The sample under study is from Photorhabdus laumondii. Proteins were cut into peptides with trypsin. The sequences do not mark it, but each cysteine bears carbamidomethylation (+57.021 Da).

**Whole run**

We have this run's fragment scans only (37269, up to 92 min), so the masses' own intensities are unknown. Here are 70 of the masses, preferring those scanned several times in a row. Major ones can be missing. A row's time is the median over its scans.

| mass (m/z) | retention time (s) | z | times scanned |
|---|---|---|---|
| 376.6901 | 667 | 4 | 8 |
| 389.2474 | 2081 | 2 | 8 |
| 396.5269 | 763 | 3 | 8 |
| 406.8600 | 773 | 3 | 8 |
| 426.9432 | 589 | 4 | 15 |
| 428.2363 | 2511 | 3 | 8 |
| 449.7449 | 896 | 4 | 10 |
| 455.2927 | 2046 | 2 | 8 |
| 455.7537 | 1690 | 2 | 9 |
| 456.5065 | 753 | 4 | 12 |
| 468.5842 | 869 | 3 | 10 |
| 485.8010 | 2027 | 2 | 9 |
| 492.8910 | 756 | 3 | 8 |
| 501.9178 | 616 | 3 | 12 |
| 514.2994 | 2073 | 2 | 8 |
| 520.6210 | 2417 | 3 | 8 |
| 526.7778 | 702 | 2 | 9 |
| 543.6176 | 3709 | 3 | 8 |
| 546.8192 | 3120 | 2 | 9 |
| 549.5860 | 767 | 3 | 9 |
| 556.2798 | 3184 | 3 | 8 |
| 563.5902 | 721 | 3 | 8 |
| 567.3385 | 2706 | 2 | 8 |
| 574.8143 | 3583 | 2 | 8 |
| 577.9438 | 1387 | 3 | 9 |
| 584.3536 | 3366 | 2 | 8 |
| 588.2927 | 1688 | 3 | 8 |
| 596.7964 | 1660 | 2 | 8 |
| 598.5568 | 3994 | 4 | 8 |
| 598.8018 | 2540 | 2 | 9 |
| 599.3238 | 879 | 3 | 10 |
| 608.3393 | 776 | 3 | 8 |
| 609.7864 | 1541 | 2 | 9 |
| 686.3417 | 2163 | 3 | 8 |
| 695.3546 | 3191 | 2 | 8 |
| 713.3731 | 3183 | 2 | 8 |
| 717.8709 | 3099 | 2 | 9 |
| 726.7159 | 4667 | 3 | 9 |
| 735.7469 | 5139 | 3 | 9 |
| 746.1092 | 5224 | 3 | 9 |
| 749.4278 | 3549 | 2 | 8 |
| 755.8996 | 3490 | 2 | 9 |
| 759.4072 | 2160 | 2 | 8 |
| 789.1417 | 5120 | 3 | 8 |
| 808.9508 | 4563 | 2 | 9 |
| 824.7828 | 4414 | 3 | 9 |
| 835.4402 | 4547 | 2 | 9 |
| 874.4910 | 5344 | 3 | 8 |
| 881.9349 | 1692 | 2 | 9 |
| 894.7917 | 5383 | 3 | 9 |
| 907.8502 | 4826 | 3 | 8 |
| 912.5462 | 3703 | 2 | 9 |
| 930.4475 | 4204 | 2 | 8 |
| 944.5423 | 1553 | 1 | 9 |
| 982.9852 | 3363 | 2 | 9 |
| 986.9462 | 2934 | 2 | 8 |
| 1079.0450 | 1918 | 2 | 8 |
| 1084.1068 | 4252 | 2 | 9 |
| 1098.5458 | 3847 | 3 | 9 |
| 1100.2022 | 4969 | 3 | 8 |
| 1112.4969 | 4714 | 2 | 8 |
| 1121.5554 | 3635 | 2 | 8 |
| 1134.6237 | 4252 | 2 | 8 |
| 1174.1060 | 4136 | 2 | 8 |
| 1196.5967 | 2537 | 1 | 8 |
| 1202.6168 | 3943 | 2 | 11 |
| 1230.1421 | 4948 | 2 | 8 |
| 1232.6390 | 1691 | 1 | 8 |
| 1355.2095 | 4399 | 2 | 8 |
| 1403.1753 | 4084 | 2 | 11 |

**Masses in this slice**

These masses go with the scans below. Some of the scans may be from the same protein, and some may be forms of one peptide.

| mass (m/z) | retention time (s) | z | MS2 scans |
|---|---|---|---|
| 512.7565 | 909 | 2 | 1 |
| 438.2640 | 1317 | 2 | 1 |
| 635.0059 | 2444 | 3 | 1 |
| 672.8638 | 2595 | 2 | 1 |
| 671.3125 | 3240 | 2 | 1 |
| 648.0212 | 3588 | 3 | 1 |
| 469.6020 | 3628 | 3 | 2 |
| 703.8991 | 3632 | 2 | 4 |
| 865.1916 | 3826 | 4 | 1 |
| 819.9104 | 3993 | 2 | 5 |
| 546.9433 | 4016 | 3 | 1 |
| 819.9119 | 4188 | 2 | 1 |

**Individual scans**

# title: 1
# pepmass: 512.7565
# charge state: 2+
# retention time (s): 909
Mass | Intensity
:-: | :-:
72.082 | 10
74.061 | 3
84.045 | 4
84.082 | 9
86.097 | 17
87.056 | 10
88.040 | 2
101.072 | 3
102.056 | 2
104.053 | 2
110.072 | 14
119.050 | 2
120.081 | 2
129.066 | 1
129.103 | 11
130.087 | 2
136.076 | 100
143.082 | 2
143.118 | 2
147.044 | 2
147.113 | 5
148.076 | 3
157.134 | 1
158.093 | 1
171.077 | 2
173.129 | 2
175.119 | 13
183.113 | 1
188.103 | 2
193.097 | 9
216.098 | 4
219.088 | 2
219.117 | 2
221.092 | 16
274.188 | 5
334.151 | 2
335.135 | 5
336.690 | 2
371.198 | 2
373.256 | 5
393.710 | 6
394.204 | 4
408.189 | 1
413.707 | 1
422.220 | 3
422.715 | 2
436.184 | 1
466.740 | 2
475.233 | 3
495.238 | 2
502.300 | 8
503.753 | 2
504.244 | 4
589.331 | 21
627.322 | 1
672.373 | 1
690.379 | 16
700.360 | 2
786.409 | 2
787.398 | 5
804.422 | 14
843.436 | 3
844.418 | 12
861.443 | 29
Call: YGNTSEVVR (99%)
Source protein: Antitoxin ParD (GPY51_14715, A0A6L9JQI9)
Labelled peaks:
m/z 72.08: V immonium
m/z 74.06: T immonium
m/z 84.05: E-H2O immonium
m/z 87.06: N immonium
m/z 102.06: E immonium
m/z 136.08: Y immonium
m/z 158.09: y(1)-NH3
m/z 175.12: y(1)
m/z 188.10: int. NT-CO
m/z 193.10: a(2)
m/z 216.10: int. NT
m/z 221.09: b(2)
m/z 274.19: y(2)
m/z 335.14: b(3)
m/z 336.69: y(6)-H2O(2+)
m/z 373.26: y(3)
m/z 393.71: y(7)-H2O(2+)
m/z 394.20: y(7)-NH3(2+)
m/z 408.19: a(4)
m/z 422.22: y(8)-H2O(2+)
m/z 422.72: y(8)-NH3(2+)
m/z 436.18: b(4)
m/z 502.30: y(4)
m/z 503.75: parent-H2O(2+)
m/z 504.24: parent-NH3(2+)
m/z 589.33: y(5)
m/z 672.37: y(6)-H2O
m/z 690.38: y(6)
m/z 786.41: y(7)-H2O
m/z 787.40: y(7)-NH3
m/z 804.42: y(7)
m/z 843.44: y(8)-H2O
m/z 844.42: y(8)-NH3
m/z 861.44: y(8)

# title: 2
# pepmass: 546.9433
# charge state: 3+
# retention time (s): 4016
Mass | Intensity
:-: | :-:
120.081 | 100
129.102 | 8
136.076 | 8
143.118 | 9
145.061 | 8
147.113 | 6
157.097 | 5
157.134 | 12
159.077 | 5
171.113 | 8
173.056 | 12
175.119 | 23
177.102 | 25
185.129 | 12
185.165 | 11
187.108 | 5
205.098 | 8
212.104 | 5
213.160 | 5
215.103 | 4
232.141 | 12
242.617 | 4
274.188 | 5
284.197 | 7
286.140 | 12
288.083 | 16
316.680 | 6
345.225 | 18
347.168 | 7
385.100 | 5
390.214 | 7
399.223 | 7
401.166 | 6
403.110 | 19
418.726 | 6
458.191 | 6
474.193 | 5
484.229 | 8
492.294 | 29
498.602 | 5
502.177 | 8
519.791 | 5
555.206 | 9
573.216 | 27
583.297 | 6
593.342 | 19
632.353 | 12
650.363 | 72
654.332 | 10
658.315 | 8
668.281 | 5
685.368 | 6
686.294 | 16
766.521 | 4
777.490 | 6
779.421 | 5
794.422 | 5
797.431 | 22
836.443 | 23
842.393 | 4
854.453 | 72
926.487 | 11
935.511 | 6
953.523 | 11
Call: DGDDVALVGFGTFAVR (99%)
Source protein: DNA-binding protein HU-beta (hupB, A0A6L9JJL4)
Labelled peaks:
m/z 120.08: F immonium
m/z 129.10: int. VG-CO
m/z 143.12: int. VA-CO
m/z 145.06: a(2)
m/z 157.10: int. VG
m/z 157.13: int. AL-CO
m/z 159.08: int. GT
m/z 171.11: int. VA
m/z 173.06: b(2)
m/z 175.12: y(1)
m/z 177.10: int. GF-CO
m/z 185.13: int. AL
m/z 185.17: int. LV-CO
m/z 187.11: int. DV-CO
m/z 205.10: int. GF
m/z 213.16: int. LV
m/z 215.10: int. DV
m/z 274.19: y(2)
m/z 284.20: int. VAL
m/z 286.14: int. DVA
m/z 288.08: b(3)
m/z 316.68: y(6)-H2O(2+)
m/z 345.23: y(3)
m/z 385.10: b(4)-H2O
m/z 390.21: y(7)-H2O(2+)
m/z 399.22: y(7)(2+)
m/z 401.17: int. DDVA
m/z 403.11: b(4)
m/z 418.73: y(8)-H2O(2+)
m/z 492.29: y(4)
m/z 502.18: b(5)
m/z 555.21: b(6)-H2O
m/z 573.22: b(6)
m/z 593.34: y(5)
m/z 632.35: y(6)-H2O
m/z 650.36: y(6)
m/z 658.32: a(7)
m/z 686.29: b(7)
m/z 779.42: y(7)-H2O
m/z 797.43: y(7)
m/z 836.44: y(8)-H2O
m/z 842.39: b(9)
m/z 854.45: y(8)
m/z 935.51: y(9)-H2O
m/z 953.52: y(9)

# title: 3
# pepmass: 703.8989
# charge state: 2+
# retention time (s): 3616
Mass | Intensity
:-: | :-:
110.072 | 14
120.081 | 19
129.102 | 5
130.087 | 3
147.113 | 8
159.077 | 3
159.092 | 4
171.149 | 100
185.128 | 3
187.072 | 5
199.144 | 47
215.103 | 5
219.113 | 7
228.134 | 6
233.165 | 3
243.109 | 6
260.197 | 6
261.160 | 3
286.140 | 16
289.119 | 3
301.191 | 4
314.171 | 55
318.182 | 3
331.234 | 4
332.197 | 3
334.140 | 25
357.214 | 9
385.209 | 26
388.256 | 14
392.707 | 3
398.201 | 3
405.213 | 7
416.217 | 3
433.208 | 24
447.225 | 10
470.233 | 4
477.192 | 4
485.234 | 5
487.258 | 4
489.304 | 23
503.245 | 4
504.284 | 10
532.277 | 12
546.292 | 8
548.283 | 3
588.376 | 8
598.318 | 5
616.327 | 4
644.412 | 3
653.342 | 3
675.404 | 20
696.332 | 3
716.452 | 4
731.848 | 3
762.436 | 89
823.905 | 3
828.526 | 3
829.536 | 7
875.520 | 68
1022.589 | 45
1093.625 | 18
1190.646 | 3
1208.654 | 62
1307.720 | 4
Call: VVDAFISSVTGALK (99%)
Source protein: DNA-binding protein HU-beta (hupB, A0A6L9JJL4)
Labelled peaks:
m/z 120.08: F immonium
m/z 129.10: y(1)-H2O
m/z 130.09: y(1)-NH3
m/z 147.11: y(1)
m/z 159.08: int. TG
m/z 171.15: a(2)
m/z 185.13: int. AL
m/z 187.07: int. DA
m/z 199.14: b(2)
m/z 215.10: int. VD
m/z 219.11: int. AF
m/z 233.17: int. FI-CO
m/z 260.20: y(2)
m/z 261.16: int. FI
m/z 286.14: int. VDA
m/z 314.17: b(3)
m/z 331.23: y(3)
m/z 332.20: int. AFI
m/z 334.14: int. DAF
m/z 357.21: a(4)
m/z 385.21: b(4)
m/z 388.26: y(4)
m/z 433.21: int. VDAF
m/z 447.23: int. DAFI
m/z 489.30: y(5)
m/z 504.28: a(5)
m/z 532.28: b(5)
m/z 588.38: y(6)
m/z 675.40: y(7)
m/z 762.44: y(8)
m/z 875.52: y(9)
m/z 1022.59: y(10)
m/z 1093.63: y(11)
m/z 1190.65: y(12)-H2O
m/z 1208.65: y(12)
m/z 1307.72: y(13)

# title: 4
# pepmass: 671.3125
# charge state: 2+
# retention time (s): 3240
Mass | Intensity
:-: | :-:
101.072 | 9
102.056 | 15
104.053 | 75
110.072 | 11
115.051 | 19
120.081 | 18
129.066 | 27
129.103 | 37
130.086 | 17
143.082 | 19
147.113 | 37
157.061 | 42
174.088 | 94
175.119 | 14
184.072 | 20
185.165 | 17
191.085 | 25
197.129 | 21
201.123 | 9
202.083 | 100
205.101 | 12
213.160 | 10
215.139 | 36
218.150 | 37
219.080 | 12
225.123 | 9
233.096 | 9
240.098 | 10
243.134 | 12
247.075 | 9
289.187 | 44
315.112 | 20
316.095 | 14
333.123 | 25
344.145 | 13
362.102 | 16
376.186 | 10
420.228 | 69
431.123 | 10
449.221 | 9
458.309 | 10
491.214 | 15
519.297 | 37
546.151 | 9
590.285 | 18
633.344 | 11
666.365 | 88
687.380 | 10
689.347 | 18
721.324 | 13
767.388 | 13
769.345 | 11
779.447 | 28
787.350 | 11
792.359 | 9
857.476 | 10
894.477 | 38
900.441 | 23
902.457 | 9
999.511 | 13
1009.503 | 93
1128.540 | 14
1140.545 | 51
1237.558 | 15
Call: NSMDDIFVMAAK (99%)
Source protein: Antitoxin ParD (GPY51_14715, A0A6L9JQI9)
Labelled peaks:
m/z 104.05: M immonium
m/z 120.08: F immonium
m/z 129.10: y(1)-H2O
m/z 130.09: y(1)-NH3
m/z 143.08: int. AA
m/z 147.11: y(1)
m/z 174.09: a(2)
m/z 184.07: b(2)-H2O
m/z 191.09: int. SM-CO
m/z 201.12: y(2)-NH3
m/z 202.08: b(2)
m/z 218.15: y(2)
m/z 219.08: int. SM
m/z 247.08: int. MD
m/z 289.19: y(3)
m/z 315.11: b(3)-H2O
m/z 316.10: b(3)-NH3
m/z 333.12: b(3)
m/z 344.15: int. DDI
m/z 362.10: int. MDD
m/z 376.19: int. DIF
m/z 420.23: y(4)
m/z 431.12: b(4)-NH3
m/z 449.22: int. FVMA
m/z 491.21: int. DDIF
m/z 519.30: y(5)
m/z 546.15: b(5)-NH3
m/z 666.37: y(6)
m/z 779.45: y(7)
m/z 894.48: y(8)
m/z 1009.50: y(9)
m/z 1140.55: y(10)
Likely co-fragmented peptide: DRVEDATLVLNVGDAVEAK (3+, m/z 672.02): y(7) 689.35, b(7) 787.35, b(8) 900.44, y(9) 902.46, b(9) 999.51

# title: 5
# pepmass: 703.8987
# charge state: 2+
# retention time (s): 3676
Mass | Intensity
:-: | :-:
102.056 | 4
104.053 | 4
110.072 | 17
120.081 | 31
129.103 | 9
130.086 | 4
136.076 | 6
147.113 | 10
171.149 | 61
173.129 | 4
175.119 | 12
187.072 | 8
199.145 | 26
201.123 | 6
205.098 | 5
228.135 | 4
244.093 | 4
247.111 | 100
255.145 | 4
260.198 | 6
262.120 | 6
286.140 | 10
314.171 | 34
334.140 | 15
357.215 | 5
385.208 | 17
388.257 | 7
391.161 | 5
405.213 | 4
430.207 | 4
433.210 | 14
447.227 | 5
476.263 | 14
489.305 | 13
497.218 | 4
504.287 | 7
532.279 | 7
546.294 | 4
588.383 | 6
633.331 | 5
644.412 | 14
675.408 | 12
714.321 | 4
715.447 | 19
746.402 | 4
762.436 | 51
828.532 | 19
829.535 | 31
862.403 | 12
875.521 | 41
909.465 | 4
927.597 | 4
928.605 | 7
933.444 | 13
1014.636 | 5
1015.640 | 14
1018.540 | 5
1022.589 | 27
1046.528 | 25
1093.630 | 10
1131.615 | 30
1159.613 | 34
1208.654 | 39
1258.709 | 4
The same precursor as scan 3. Recurring here: that scan's y(4), y(5), y(7), y(8), y(9), y(10), y(11) and y(12).
Call: VVDAFISSVTGALK (99%)
Source protein: DNA-binding protein HU-beta (hupB, A0A6L9JJL4)
Labelled peaks:
m/z 120.08: F immonium
m/z 129.10: y(1)-H2O
m/z 130.09: y(1)-NH3
m/z 147.11: y(1)
m/z 171.15: a(2)
m/z 173.13: int. IS-CO
m/z 187.07: int. DA
m/z 199.15: b(2)
m/z 201.12: int. IS
m/z 260.20: y(2)
m/z 286.14: int. VDA
m/z 314.17: b(3)
m/z 334.14: int. DAF
m/z 357.22: a(4)
m/z 385.21: b(4)
m/z 388.26: y(4)
m/z 433.21: int. VDAF
m/z 447.23: int. DAFI
m/z 489.31: y(5)
m/z 504.29: a(5)
m/z 532.28: b(5)
m/z 675.41: y(7)
m/z 762.44: y(8)
m/z 875.52: y(9)
m/z 1022.59: y(10)
m/z 1093.63: y(11)
m/z 1208.65: y(12)
Likely co-fragmented peptide: FGGESVLAGSIIVR (2+, m/z 702.90): y(1) 175.12, b(2) 205.10, b(3) 262.12, b(4) 391.16, y(6) 644.41, y(7) 715.45, y(8) 828.53, y(9) 927.60, y(10) 1014.64, b(12) 1131.62

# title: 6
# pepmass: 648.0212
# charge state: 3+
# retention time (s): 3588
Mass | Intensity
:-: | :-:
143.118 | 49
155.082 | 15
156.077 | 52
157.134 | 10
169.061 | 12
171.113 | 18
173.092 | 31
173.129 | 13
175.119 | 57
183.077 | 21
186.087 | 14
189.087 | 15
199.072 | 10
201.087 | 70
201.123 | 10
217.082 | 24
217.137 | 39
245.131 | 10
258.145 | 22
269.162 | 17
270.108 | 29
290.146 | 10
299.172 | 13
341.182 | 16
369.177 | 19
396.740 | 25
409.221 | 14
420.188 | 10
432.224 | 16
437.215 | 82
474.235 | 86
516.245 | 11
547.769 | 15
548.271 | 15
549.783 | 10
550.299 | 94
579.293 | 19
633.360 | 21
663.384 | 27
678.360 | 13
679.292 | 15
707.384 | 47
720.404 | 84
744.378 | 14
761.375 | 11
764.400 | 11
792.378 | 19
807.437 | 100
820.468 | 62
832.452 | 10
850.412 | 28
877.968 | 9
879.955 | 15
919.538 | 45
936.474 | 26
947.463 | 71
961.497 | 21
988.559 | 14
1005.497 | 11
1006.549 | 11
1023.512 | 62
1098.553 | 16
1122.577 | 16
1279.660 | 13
Call: GLQLSHALVSESGLIFDR (99%)
Source protein: MOSC domain-containing protein (GPY51_00295, A0A6L9JEQ1)
Labelled peaks:
m/z 143.12: a(2)
m/z 171.11: b(2)
m/z 173.13: int. LS-CO
m/z 175.12: y(1)
m/z 189.09: int. SE-CO
m/z 199.07: int. SE-H2O
m/z 201.12: int. LS
m/z 217.08: int. SE
m/z 258.15: int. SGL
m/z 290.15: y(2)
m/z 299.17: b(3)
m/z 409.22: int. LSHA
m/z 420.19: y(3)-NH3
m/z 437.22: y(3)
m/z 550.30: y(4)
m/z 663.38: y(5)
m/z 707.38: b(7)
m/z 720.40: y(6)
m/z 807.44: y(7)
m/z 820.47: b(8)
m/z 919.54: b(9)
m/z 936.47: y(8)
m/z 988.56: b(10)-H2O
m/z 1005.50: y(9)-H2O
m/z 1023.51: y(9)
m/z 1122.58: y(10)
m/z 1279.66: b(13)

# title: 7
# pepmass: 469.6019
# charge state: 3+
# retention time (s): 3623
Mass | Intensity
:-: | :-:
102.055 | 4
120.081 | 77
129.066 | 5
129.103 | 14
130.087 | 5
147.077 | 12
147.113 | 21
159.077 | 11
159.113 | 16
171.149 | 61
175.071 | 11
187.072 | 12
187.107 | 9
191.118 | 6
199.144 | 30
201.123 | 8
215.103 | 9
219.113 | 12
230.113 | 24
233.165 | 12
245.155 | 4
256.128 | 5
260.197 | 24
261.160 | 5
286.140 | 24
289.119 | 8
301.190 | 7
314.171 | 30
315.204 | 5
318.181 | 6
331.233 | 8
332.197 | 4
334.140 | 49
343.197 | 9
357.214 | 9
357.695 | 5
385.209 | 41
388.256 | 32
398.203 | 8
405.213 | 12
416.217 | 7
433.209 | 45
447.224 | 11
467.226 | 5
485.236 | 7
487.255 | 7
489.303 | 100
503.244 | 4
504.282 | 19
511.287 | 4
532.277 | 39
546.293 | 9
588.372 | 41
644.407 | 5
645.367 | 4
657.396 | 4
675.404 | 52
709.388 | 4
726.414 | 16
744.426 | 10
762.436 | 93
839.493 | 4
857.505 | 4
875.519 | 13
The same neutral mass as scan 3, in a different charge state and at about the same time. Recurring here: that scan's y(2), y(3), y(4), y(5), y(6), y(7), y(8) and y(9).
Call: VVDAFISSVTGALK (99%)
Source protein: DNA-binding protein HU-beta (hupB, A0A6L9JJL4)
Labelled peaks:
m/z 120.08: F immonium
m/z 129.07: int. GA
m/z 129.10: y(1)-H2O
m/z 130.09: y(1)-NH3
m/z 147.08: int. SS-CO
m/z 147.11: y(1)
m/z 159.08: int. TG
m/z 159.11: int. SV-CO
m/z 171.15: a(2)
m/z 175.07: int. SS
m/z 187.07: int. DA
m/z 187.11: int. SV
m/z 191.12: int. AF-CO
m/z 199.14: b(2)
m/z 201.12: int. IS
m/z 215.10: int. VD
m/z 219.11: int. AF
m/z 230.11: int. TGA
m/z 233.17: int. FI-CO
m/z 245.16: y(5)(2+)
m/z 260.20: y(2)
m/z 261.16: int. FI
m/z 286.14: int. VDA
m/z 314.17: b(3)
m/z 331.23: y(3)
m/z 332.20: int. AFI
m/z 334.14: int. DAF
m/z 343.20: int. TGAL
m/z 357.21: a(4)
m/z 385.21: b(4)
m/z 388.26: y(4)
m/z 433.21: int. VDAF
m/z 447.22: int. DAFI
m/z 489.30: y(5)
m/z 504.28: a(5)
m/z 532.28: b(5)
m/z 588.37: y(6)
m/z 645.37: b(6)
m/z 657.40: y(7)-H2O
m/z 675.40: y(7)
m/z 744.43: y(8)-H2O
m/z 762.44: y(8)
m/z 857.51: y(9)-H2O
m/z 875.52: y(9)

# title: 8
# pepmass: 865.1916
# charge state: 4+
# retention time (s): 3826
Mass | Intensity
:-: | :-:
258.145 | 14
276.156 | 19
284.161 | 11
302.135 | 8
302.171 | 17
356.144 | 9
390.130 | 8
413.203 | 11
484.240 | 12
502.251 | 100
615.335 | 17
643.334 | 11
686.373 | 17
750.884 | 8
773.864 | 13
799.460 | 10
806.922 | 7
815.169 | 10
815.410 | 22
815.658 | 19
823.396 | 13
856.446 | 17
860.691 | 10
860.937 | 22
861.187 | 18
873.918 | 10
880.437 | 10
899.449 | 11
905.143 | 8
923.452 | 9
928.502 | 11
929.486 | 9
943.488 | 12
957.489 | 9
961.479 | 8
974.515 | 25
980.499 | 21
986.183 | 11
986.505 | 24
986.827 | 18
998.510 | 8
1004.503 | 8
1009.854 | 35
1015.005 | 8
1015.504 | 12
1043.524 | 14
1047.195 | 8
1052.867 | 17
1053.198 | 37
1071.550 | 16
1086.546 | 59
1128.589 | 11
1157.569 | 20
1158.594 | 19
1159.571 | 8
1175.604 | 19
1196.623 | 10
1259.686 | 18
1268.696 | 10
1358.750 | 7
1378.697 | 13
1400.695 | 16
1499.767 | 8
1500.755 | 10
Call: unassigned

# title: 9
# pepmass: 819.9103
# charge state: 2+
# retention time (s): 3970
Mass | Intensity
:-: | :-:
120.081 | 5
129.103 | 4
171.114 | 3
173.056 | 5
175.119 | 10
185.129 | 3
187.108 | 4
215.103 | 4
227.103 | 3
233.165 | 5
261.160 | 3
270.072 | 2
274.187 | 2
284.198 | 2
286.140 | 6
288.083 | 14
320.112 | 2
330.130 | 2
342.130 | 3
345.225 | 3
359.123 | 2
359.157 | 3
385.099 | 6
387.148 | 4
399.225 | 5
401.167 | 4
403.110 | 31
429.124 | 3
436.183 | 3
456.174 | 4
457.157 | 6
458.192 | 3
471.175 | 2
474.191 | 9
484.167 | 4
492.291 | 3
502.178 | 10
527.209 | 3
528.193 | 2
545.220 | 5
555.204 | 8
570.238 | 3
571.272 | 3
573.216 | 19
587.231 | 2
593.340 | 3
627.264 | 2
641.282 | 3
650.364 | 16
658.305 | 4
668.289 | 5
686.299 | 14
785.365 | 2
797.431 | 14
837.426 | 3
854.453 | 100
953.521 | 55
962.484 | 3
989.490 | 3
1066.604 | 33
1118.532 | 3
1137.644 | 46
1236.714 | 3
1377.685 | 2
The same neutral mass as scan 2, in a different charge state. The peaks in common include scan 2's y(2), y(3), y(4), y(5), y(6), y(7), y(8) and y(9).
Call: DGDDVALVGFGTFAVR (99%)
Source protein: DNA-binding protein HU-beta (hupB, A0A6L9JJL4)
Labelled peaks:
m/z 120.08: F immonium
m/z 171.11: int. VA
m/z 173.06: b(2)
m/z 175.12: y(1)
m/z 185.13: int. AL
m/z 187.11: int. DV-CO
m/z 215.10: int. DV
m/z 270.07: b(3)-H2O
m/z 274.19: y(2)
m/z 284.20: int. VAL
m/z 286.14: int. DVA
m/z 288.08: b(3)
m/z 330.13: int. DDV
m/z 345.23: y(3)
m/z 385.10: b(4)-H2O
m/z 387.15: int. GDDV
m/z 399.23: int. DVAL
m/z 401.17: int. DDVA
m/z 403.11: b(4)
m/z 474.19: a(5)
m/z 484.17: b(5)-H2O
m/z 492.29: y(4)
m/z 502.18: b(5)
m/z 545.22: a(6)
m/z 555.20: b(6)-H2O
m/z 573.22: b(6)
m/z 593.34: y(5)
m/z 650.36: y(6)
m/z 658.31: a(7)
m/z 668.29: b(7)-H2O
m/z 686.30: b(7)
m/z 785.37: b(8)
m/z 797.43: y(7)
m/z 837.43: y(8)-NH3
m/z 854.45: y(8)
m/z 953.52: y(9)
m/z 1066.60: y(10)
m/z 1137.64: y(11)
m/z 1236.71: y(12)

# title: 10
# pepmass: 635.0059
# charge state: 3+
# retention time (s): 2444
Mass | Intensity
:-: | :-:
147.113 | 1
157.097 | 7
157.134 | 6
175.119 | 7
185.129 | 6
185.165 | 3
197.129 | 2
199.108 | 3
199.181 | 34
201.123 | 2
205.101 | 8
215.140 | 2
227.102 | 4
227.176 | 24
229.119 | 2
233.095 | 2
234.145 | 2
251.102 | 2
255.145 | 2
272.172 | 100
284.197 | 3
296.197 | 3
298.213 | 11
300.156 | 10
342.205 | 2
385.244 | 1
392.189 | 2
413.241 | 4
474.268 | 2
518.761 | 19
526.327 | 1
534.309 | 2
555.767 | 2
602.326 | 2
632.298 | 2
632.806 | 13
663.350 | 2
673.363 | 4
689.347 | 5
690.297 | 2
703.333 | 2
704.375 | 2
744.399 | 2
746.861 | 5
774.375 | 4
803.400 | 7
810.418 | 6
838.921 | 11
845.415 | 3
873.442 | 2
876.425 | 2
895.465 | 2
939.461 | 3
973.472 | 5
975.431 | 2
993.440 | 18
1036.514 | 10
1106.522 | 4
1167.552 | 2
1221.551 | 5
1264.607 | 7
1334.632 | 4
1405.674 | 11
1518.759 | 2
Call: ILAIDLPGHGASSNAVDPR (99%)
Source protein: Alpha/beta fold hydrolase (GPY51_18735, A0A6L9JT44)
Labelled peaks:
m/z 157.13: int. LA-CO
m/z 175.12: y(1)
m/z 185.13: int. LA
m/z 199.18: a(2)
m/z 201.12: int. ID-CO
m/z 227.18: b(2)
m/z 229.12: int. ID
m/z 255.15: y(2)-NH3
m/z 272.17: y(2)
m/z 298.21: b(3)
m/z 300.16: int. AID
m/z 342.21: int. IDL
m/z 413.24: int. LAID
m/z 526.33: b(5)
m/z 555.77: y(11)(2+)
m/z 632.81: y(13)(2+)
m/z 689.35: y(14)(2+)
m/z 746.86: y(15)(2+)
m/z 803.40: y(16)(2+)
m/z 838.92: y(17)(2+)
m/z 845.42: y(8)
m/z 895.47: y(18)(2+)
m/z 973.47: y(10)
m/z 1167.55: y(12)
m/z 1264.61: y(13)
Likely co-fragmented peptide: TMPEFCGVISK (2+, m/z 634.81): y(1) 147.11, b(2) 233.10, y(2) 234.15, y(6) 663.35, y(7) 810.42, y(8) 939.46, y(9) 1036.51

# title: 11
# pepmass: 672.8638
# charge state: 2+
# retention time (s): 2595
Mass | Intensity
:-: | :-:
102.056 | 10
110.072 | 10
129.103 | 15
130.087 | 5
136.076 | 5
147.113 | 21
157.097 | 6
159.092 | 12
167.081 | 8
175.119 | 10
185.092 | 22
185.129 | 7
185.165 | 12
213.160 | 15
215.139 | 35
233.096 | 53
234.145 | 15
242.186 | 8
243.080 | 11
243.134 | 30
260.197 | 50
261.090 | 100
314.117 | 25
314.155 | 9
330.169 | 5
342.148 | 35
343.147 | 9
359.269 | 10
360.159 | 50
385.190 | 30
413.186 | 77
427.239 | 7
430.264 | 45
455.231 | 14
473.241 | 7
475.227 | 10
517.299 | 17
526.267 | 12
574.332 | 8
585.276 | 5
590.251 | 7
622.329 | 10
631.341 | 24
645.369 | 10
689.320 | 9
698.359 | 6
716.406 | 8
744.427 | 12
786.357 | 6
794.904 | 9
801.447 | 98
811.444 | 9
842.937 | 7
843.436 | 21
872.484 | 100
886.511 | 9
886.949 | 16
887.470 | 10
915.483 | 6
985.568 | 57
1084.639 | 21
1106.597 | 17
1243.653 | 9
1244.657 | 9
Call: EMVLAGLNSPVSK (99%)
Source protein: Antitoxin ParD (GPY51_14715, A0A6L9JQI9)
Labelled peaks:
m/z 102.06: a(1)
m/z 129.10: y(1)-H2O
m/z 130.09: y(1)-NH3
m/z 147.11: y(1)
m/z 157.10: int. SP-CO
m/z 167.08: int. SP-H2O
m/z 185.09: int. SP
m/z 185.13: int. LA
m/z 185.17: int. VL-CO
m/z 213.16: int. VL
m/z 233.10: a(2)
m/z 234.15: y(2)
m/z 243.08: b(2)-H2O
m/z 261.09: b(2)
m/z 342.15: b(3)-H2O
m/z 343.15: b(3)-H2O iso1
m/z 360.16: b(3)
m/z 430.26: y(4)
m/z 455.23: b(4)-H2O
m/z 473.24: b(4)
m/z 517.30: y(5)
m/z 526.27: b(5)-H2O
m/z 631.34: y(6)
m/z 744.43: y(7)
m/z 801.45: y(8)
m/z 872.48: y(9)
m/z 985.57: y(10)
m/z 1084.64: y(11)
Likely co-fragmented peptide: LESPGGMVHGYGLAASQLAR (3+, m/z 672.01): y(1) 175.12, b(2) 243.13, b(3) 330.17, y(5) 574.33, y(6) 645.37, y(7) 716.41, y(9) 886.51, y(11) 1106.60, y(12) 1243.65

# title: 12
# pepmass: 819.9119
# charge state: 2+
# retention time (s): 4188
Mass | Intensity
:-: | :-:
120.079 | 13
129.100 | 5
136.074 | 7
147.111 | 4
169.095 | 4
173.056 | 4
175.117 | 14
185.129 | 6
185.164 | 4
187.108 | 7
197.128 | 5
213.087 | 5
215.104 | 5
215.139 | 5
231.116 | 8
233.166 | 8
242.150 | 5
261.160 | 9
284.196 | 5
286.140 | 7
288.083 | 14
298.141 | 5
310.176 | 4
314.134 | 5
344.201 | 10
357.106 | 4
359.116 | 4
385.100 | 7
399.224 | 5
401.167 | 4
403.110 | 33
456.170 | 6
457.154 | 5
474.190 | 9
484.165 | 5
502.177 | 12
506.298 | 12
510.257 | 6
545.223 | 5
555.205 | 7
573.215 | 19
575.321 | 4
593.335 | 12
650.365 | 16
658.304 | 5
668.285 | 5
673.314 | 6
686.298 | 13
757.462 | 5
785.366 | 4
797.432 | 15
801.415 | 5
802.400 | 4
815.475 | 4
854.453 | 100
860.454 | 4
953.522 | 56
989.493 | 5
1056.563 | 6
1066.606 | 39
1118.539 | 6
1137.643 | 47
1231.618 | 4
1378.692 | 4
The same neutral mass as scan 2, in a different charge state, but 3 min later. Recurring here: that scan's b(6), b(7), y(1), y(5), y(6), y(7), y(8) and y(9).
Call: DGDDVALVGFGTFAVR (99%)
Source protein: DNA-binding protein HU-beta (hupB, A0A6L9JJL4)
Labelled peaks:
m/z 120.08: F immonium
m/z 173.06: b(2)
m/z 175.12: y(1)
m/z 185.13: int. AL
m/z 187.11: int. DV-CO
m/z 215.10: int. DV
m/z 284.20: int. VAL
m/z 286.14: int. DVA
m/z 288.08: b(3)
m/z 385.10: b(4)-H2O
m/z 399.22: int. DVAL
m/z 401.17: int. DDVA
m/z 403.11: b(4)
m/z 474.19: a(5)
m/z 484.17: b(5)-H2O
m/z 502.18: b(5)
m/z 545.22: a(6)
m/z 555.21: b(6)-H2O
m/z 573.22: b(6)
m/z 593.34: y(5)
m/z 650.37: y(6)
m/z 658.30: a(7)
m/z 668.29: b(7)-H2O
m/z 686.30: b(7)
m/z 785.37: b(8)
m/z 797.43: y(7)
m/z 854.45: y(8)
m/z 953.52: y(9)
m/z 1066.61: y(10)
m/z 1137.64: y(11)

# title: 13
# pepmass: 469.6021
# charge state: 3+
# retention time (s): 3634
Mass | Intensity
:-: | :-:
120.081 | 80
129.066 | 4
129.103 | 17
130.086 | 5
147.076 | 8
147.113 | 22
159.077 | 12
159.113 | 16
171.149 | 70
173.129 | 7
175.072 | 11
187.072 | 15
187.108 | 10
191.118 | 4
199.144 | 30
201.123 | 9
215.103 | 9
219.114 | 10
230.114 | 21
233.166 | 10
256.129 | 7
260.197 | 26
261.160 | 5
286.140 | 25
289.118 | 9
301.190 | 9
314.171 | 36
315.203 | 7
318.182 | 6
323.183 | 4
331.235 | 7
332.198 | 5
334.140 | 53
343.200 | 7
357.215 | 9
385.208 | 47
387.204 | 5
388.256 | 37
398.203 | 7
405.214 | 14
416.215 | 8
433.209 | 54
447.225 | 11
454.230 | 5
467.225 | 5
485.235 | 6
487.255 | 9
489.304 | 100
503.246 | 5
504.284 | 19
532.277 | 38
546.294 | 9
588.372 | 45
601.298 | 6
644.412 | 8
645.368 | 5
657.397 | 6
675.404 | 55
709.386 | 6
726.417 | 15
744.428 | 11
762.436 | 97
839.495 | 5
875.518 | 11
Same precursor as scan 7 and at about the same time. Recurring here: that scan's y(2), y(3), y(4), y(5), y(6), y(7), y(8) and y(9).
Call: VVDAFISSVTGALK (99%)
Source protein: DNA-binding protein HU-beta (hupB, A0A6L9JJL4)
Labelled peaks:
m/z 120.08: F immonium
m/z 129.07: int. GA
m/z 129.10: y(1)-H2O
m/z 130.09: y(1)-NH3
m/z 147.08: int. SS-CO
m/z 147.11: y(1)
m/z 159.08: int. TG
m/z 159.11: int. SV-CO
m/z 171.15: a(2)
m/z 173.13: int. IS-CO
m/z 175.07: int. SS
m/z 187.07: int. DA
m/z 187.11: int. SV
m/z 191.12: int. AF-CO
m/z 199.14: b(2)
m/z 201.12: int. IS
m/z 215.10: int. VD
m/z 219.11: int. AF
m/z 230.11: int. TGA
m/z 233.17: int. FI-CO
m/z 260.20: y(2)
m/z 261.16: int. FI
m/z 286.14: int. VDA
m/z 314.17: b(3)
m/z 331.24: y(3)
m/z 332.20: int. AFI
m/z 334.14: int. DAF
m/z 343.20: int. TGAL
m/z 357.22: a(4)
m/z 385.21: b(4)
m/z 388.26: y(4)
m/z 433.21: int. VDAF
m/z 447.23: int. DAFI
m/z 489.30: y(5)
m/z 504.28: a(5)
m/z 532.28: b(5)
m/z 588.37: y(6)
m/z 645.37: b(6)
m/z 657.40: y(7)-H2O
m/z 675.40: y(7)
m/z 744.43: y(8)-H2O
m/z 762.44: y(8)
m/z 875.52: y(9)

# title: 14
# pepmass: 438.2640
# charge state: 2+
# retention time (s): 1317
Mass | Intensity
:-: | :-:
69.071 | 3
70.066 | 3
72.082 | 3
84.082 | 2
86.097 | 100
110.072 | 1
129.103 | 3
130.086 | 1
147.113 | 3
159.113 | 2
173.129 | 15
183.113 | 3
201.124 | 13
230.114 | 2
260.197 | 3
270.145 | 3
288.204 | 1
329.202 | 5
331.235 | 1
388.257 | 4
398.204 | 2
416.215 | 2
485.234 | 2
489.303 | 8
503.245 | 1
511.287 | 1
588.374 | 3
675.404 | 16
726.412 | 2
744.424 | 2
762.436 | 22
Against scan 5, the neutral mass is about 531.27 Da lighter. Shared peaks include that scan's y(1), y(2), y(4), y(5), y(7) and y(8).
Call: ISSVTGALK (99%)
Source protein: DNA-binding protein HU-beta (hupB, A0A6L9JJL4)
Labelled peaks:
m/z 72.08: V immonium
m/z 84.08: K-NH3 immonium
m/z 86.10: L/I immonium
m/z 129.10: y(1)-H2O
m/z 130.09: y(1)-NH3
m/z 147.11: y(1)
m/z 173.13: a(2)
m/z 183.11: b(2)-H2O
m/z 201.12: b(2)
m/z 230.11: int. TGA
m/z 260.20: y(2)
m/z 270.15: b(3)-H2O
m/z 329.20: y(7)-H2O(2+)
m/z 331.24: y(3)
m/z 388.26: y(4)
m/z 489.30: y(5)
m/z 588.37: y(6)
m/z 675.40: y(7)
m/z 744.42: y(8)-H2O
m/z 762.44: y(8)

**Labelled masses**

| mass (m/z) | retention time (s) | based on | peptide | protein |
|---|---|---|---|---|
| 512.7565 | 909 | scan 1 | YGNTSEVVR | Antitoxin ParD (A0A6L9JQI9) |
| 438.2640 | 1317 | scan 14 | ISSVTGALK | hupB |
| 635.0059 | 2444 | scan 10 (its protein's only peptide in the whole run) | ILAIDLPGHGASSNAVDPR | Alpha/beta fold hydrolase (A0A6L9JT44) (rests on one peptide) |
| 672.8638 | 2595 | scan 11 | EMVLAGLNSPVSK | Antitoxin ParD (A0A6L9JQI9) |
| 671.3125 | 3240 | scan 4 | NSMDDIFVMAAK | Antitoxin ParD (A0A6L9JQI9) |
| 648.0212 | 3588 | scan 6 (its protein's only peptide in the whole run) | GLQLSHALVSESGLIFDR | MOSC domain-containing protein (A0A6L9JEQ1) (rests on one peptide) |
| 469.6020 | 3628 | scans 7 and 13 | VVDAFISSVTGALK | hupB |
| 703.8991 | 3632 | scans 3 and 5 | VVDAFISSVTGALK | hupB |
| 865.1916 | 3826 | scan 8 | unknown | - |
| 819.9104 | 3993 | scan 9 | DGDDVALVGFGTFAVR | hupB |
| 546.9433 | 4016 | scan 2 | DGDDVALVGFGTFAVR | hupB |
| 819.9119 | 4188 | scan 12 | DGDDVALVGFGTFAVR | hupB |

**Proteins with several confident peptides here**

- Scans 1, 4 and 11: 3 peptides of Antitoxin ParD (GPY51_14715, A0A6L9JQI9). These scans cover residues 26-34 and 52-76 of its 80 residues.
- Scans 2, 3, 5, 7, 9, 12, 13 and 14: 3 peptides of DNA-binding protein HU-beta (hupB, A0A6L9JJL4). These scans cover residues 24-53 of its 91 residues.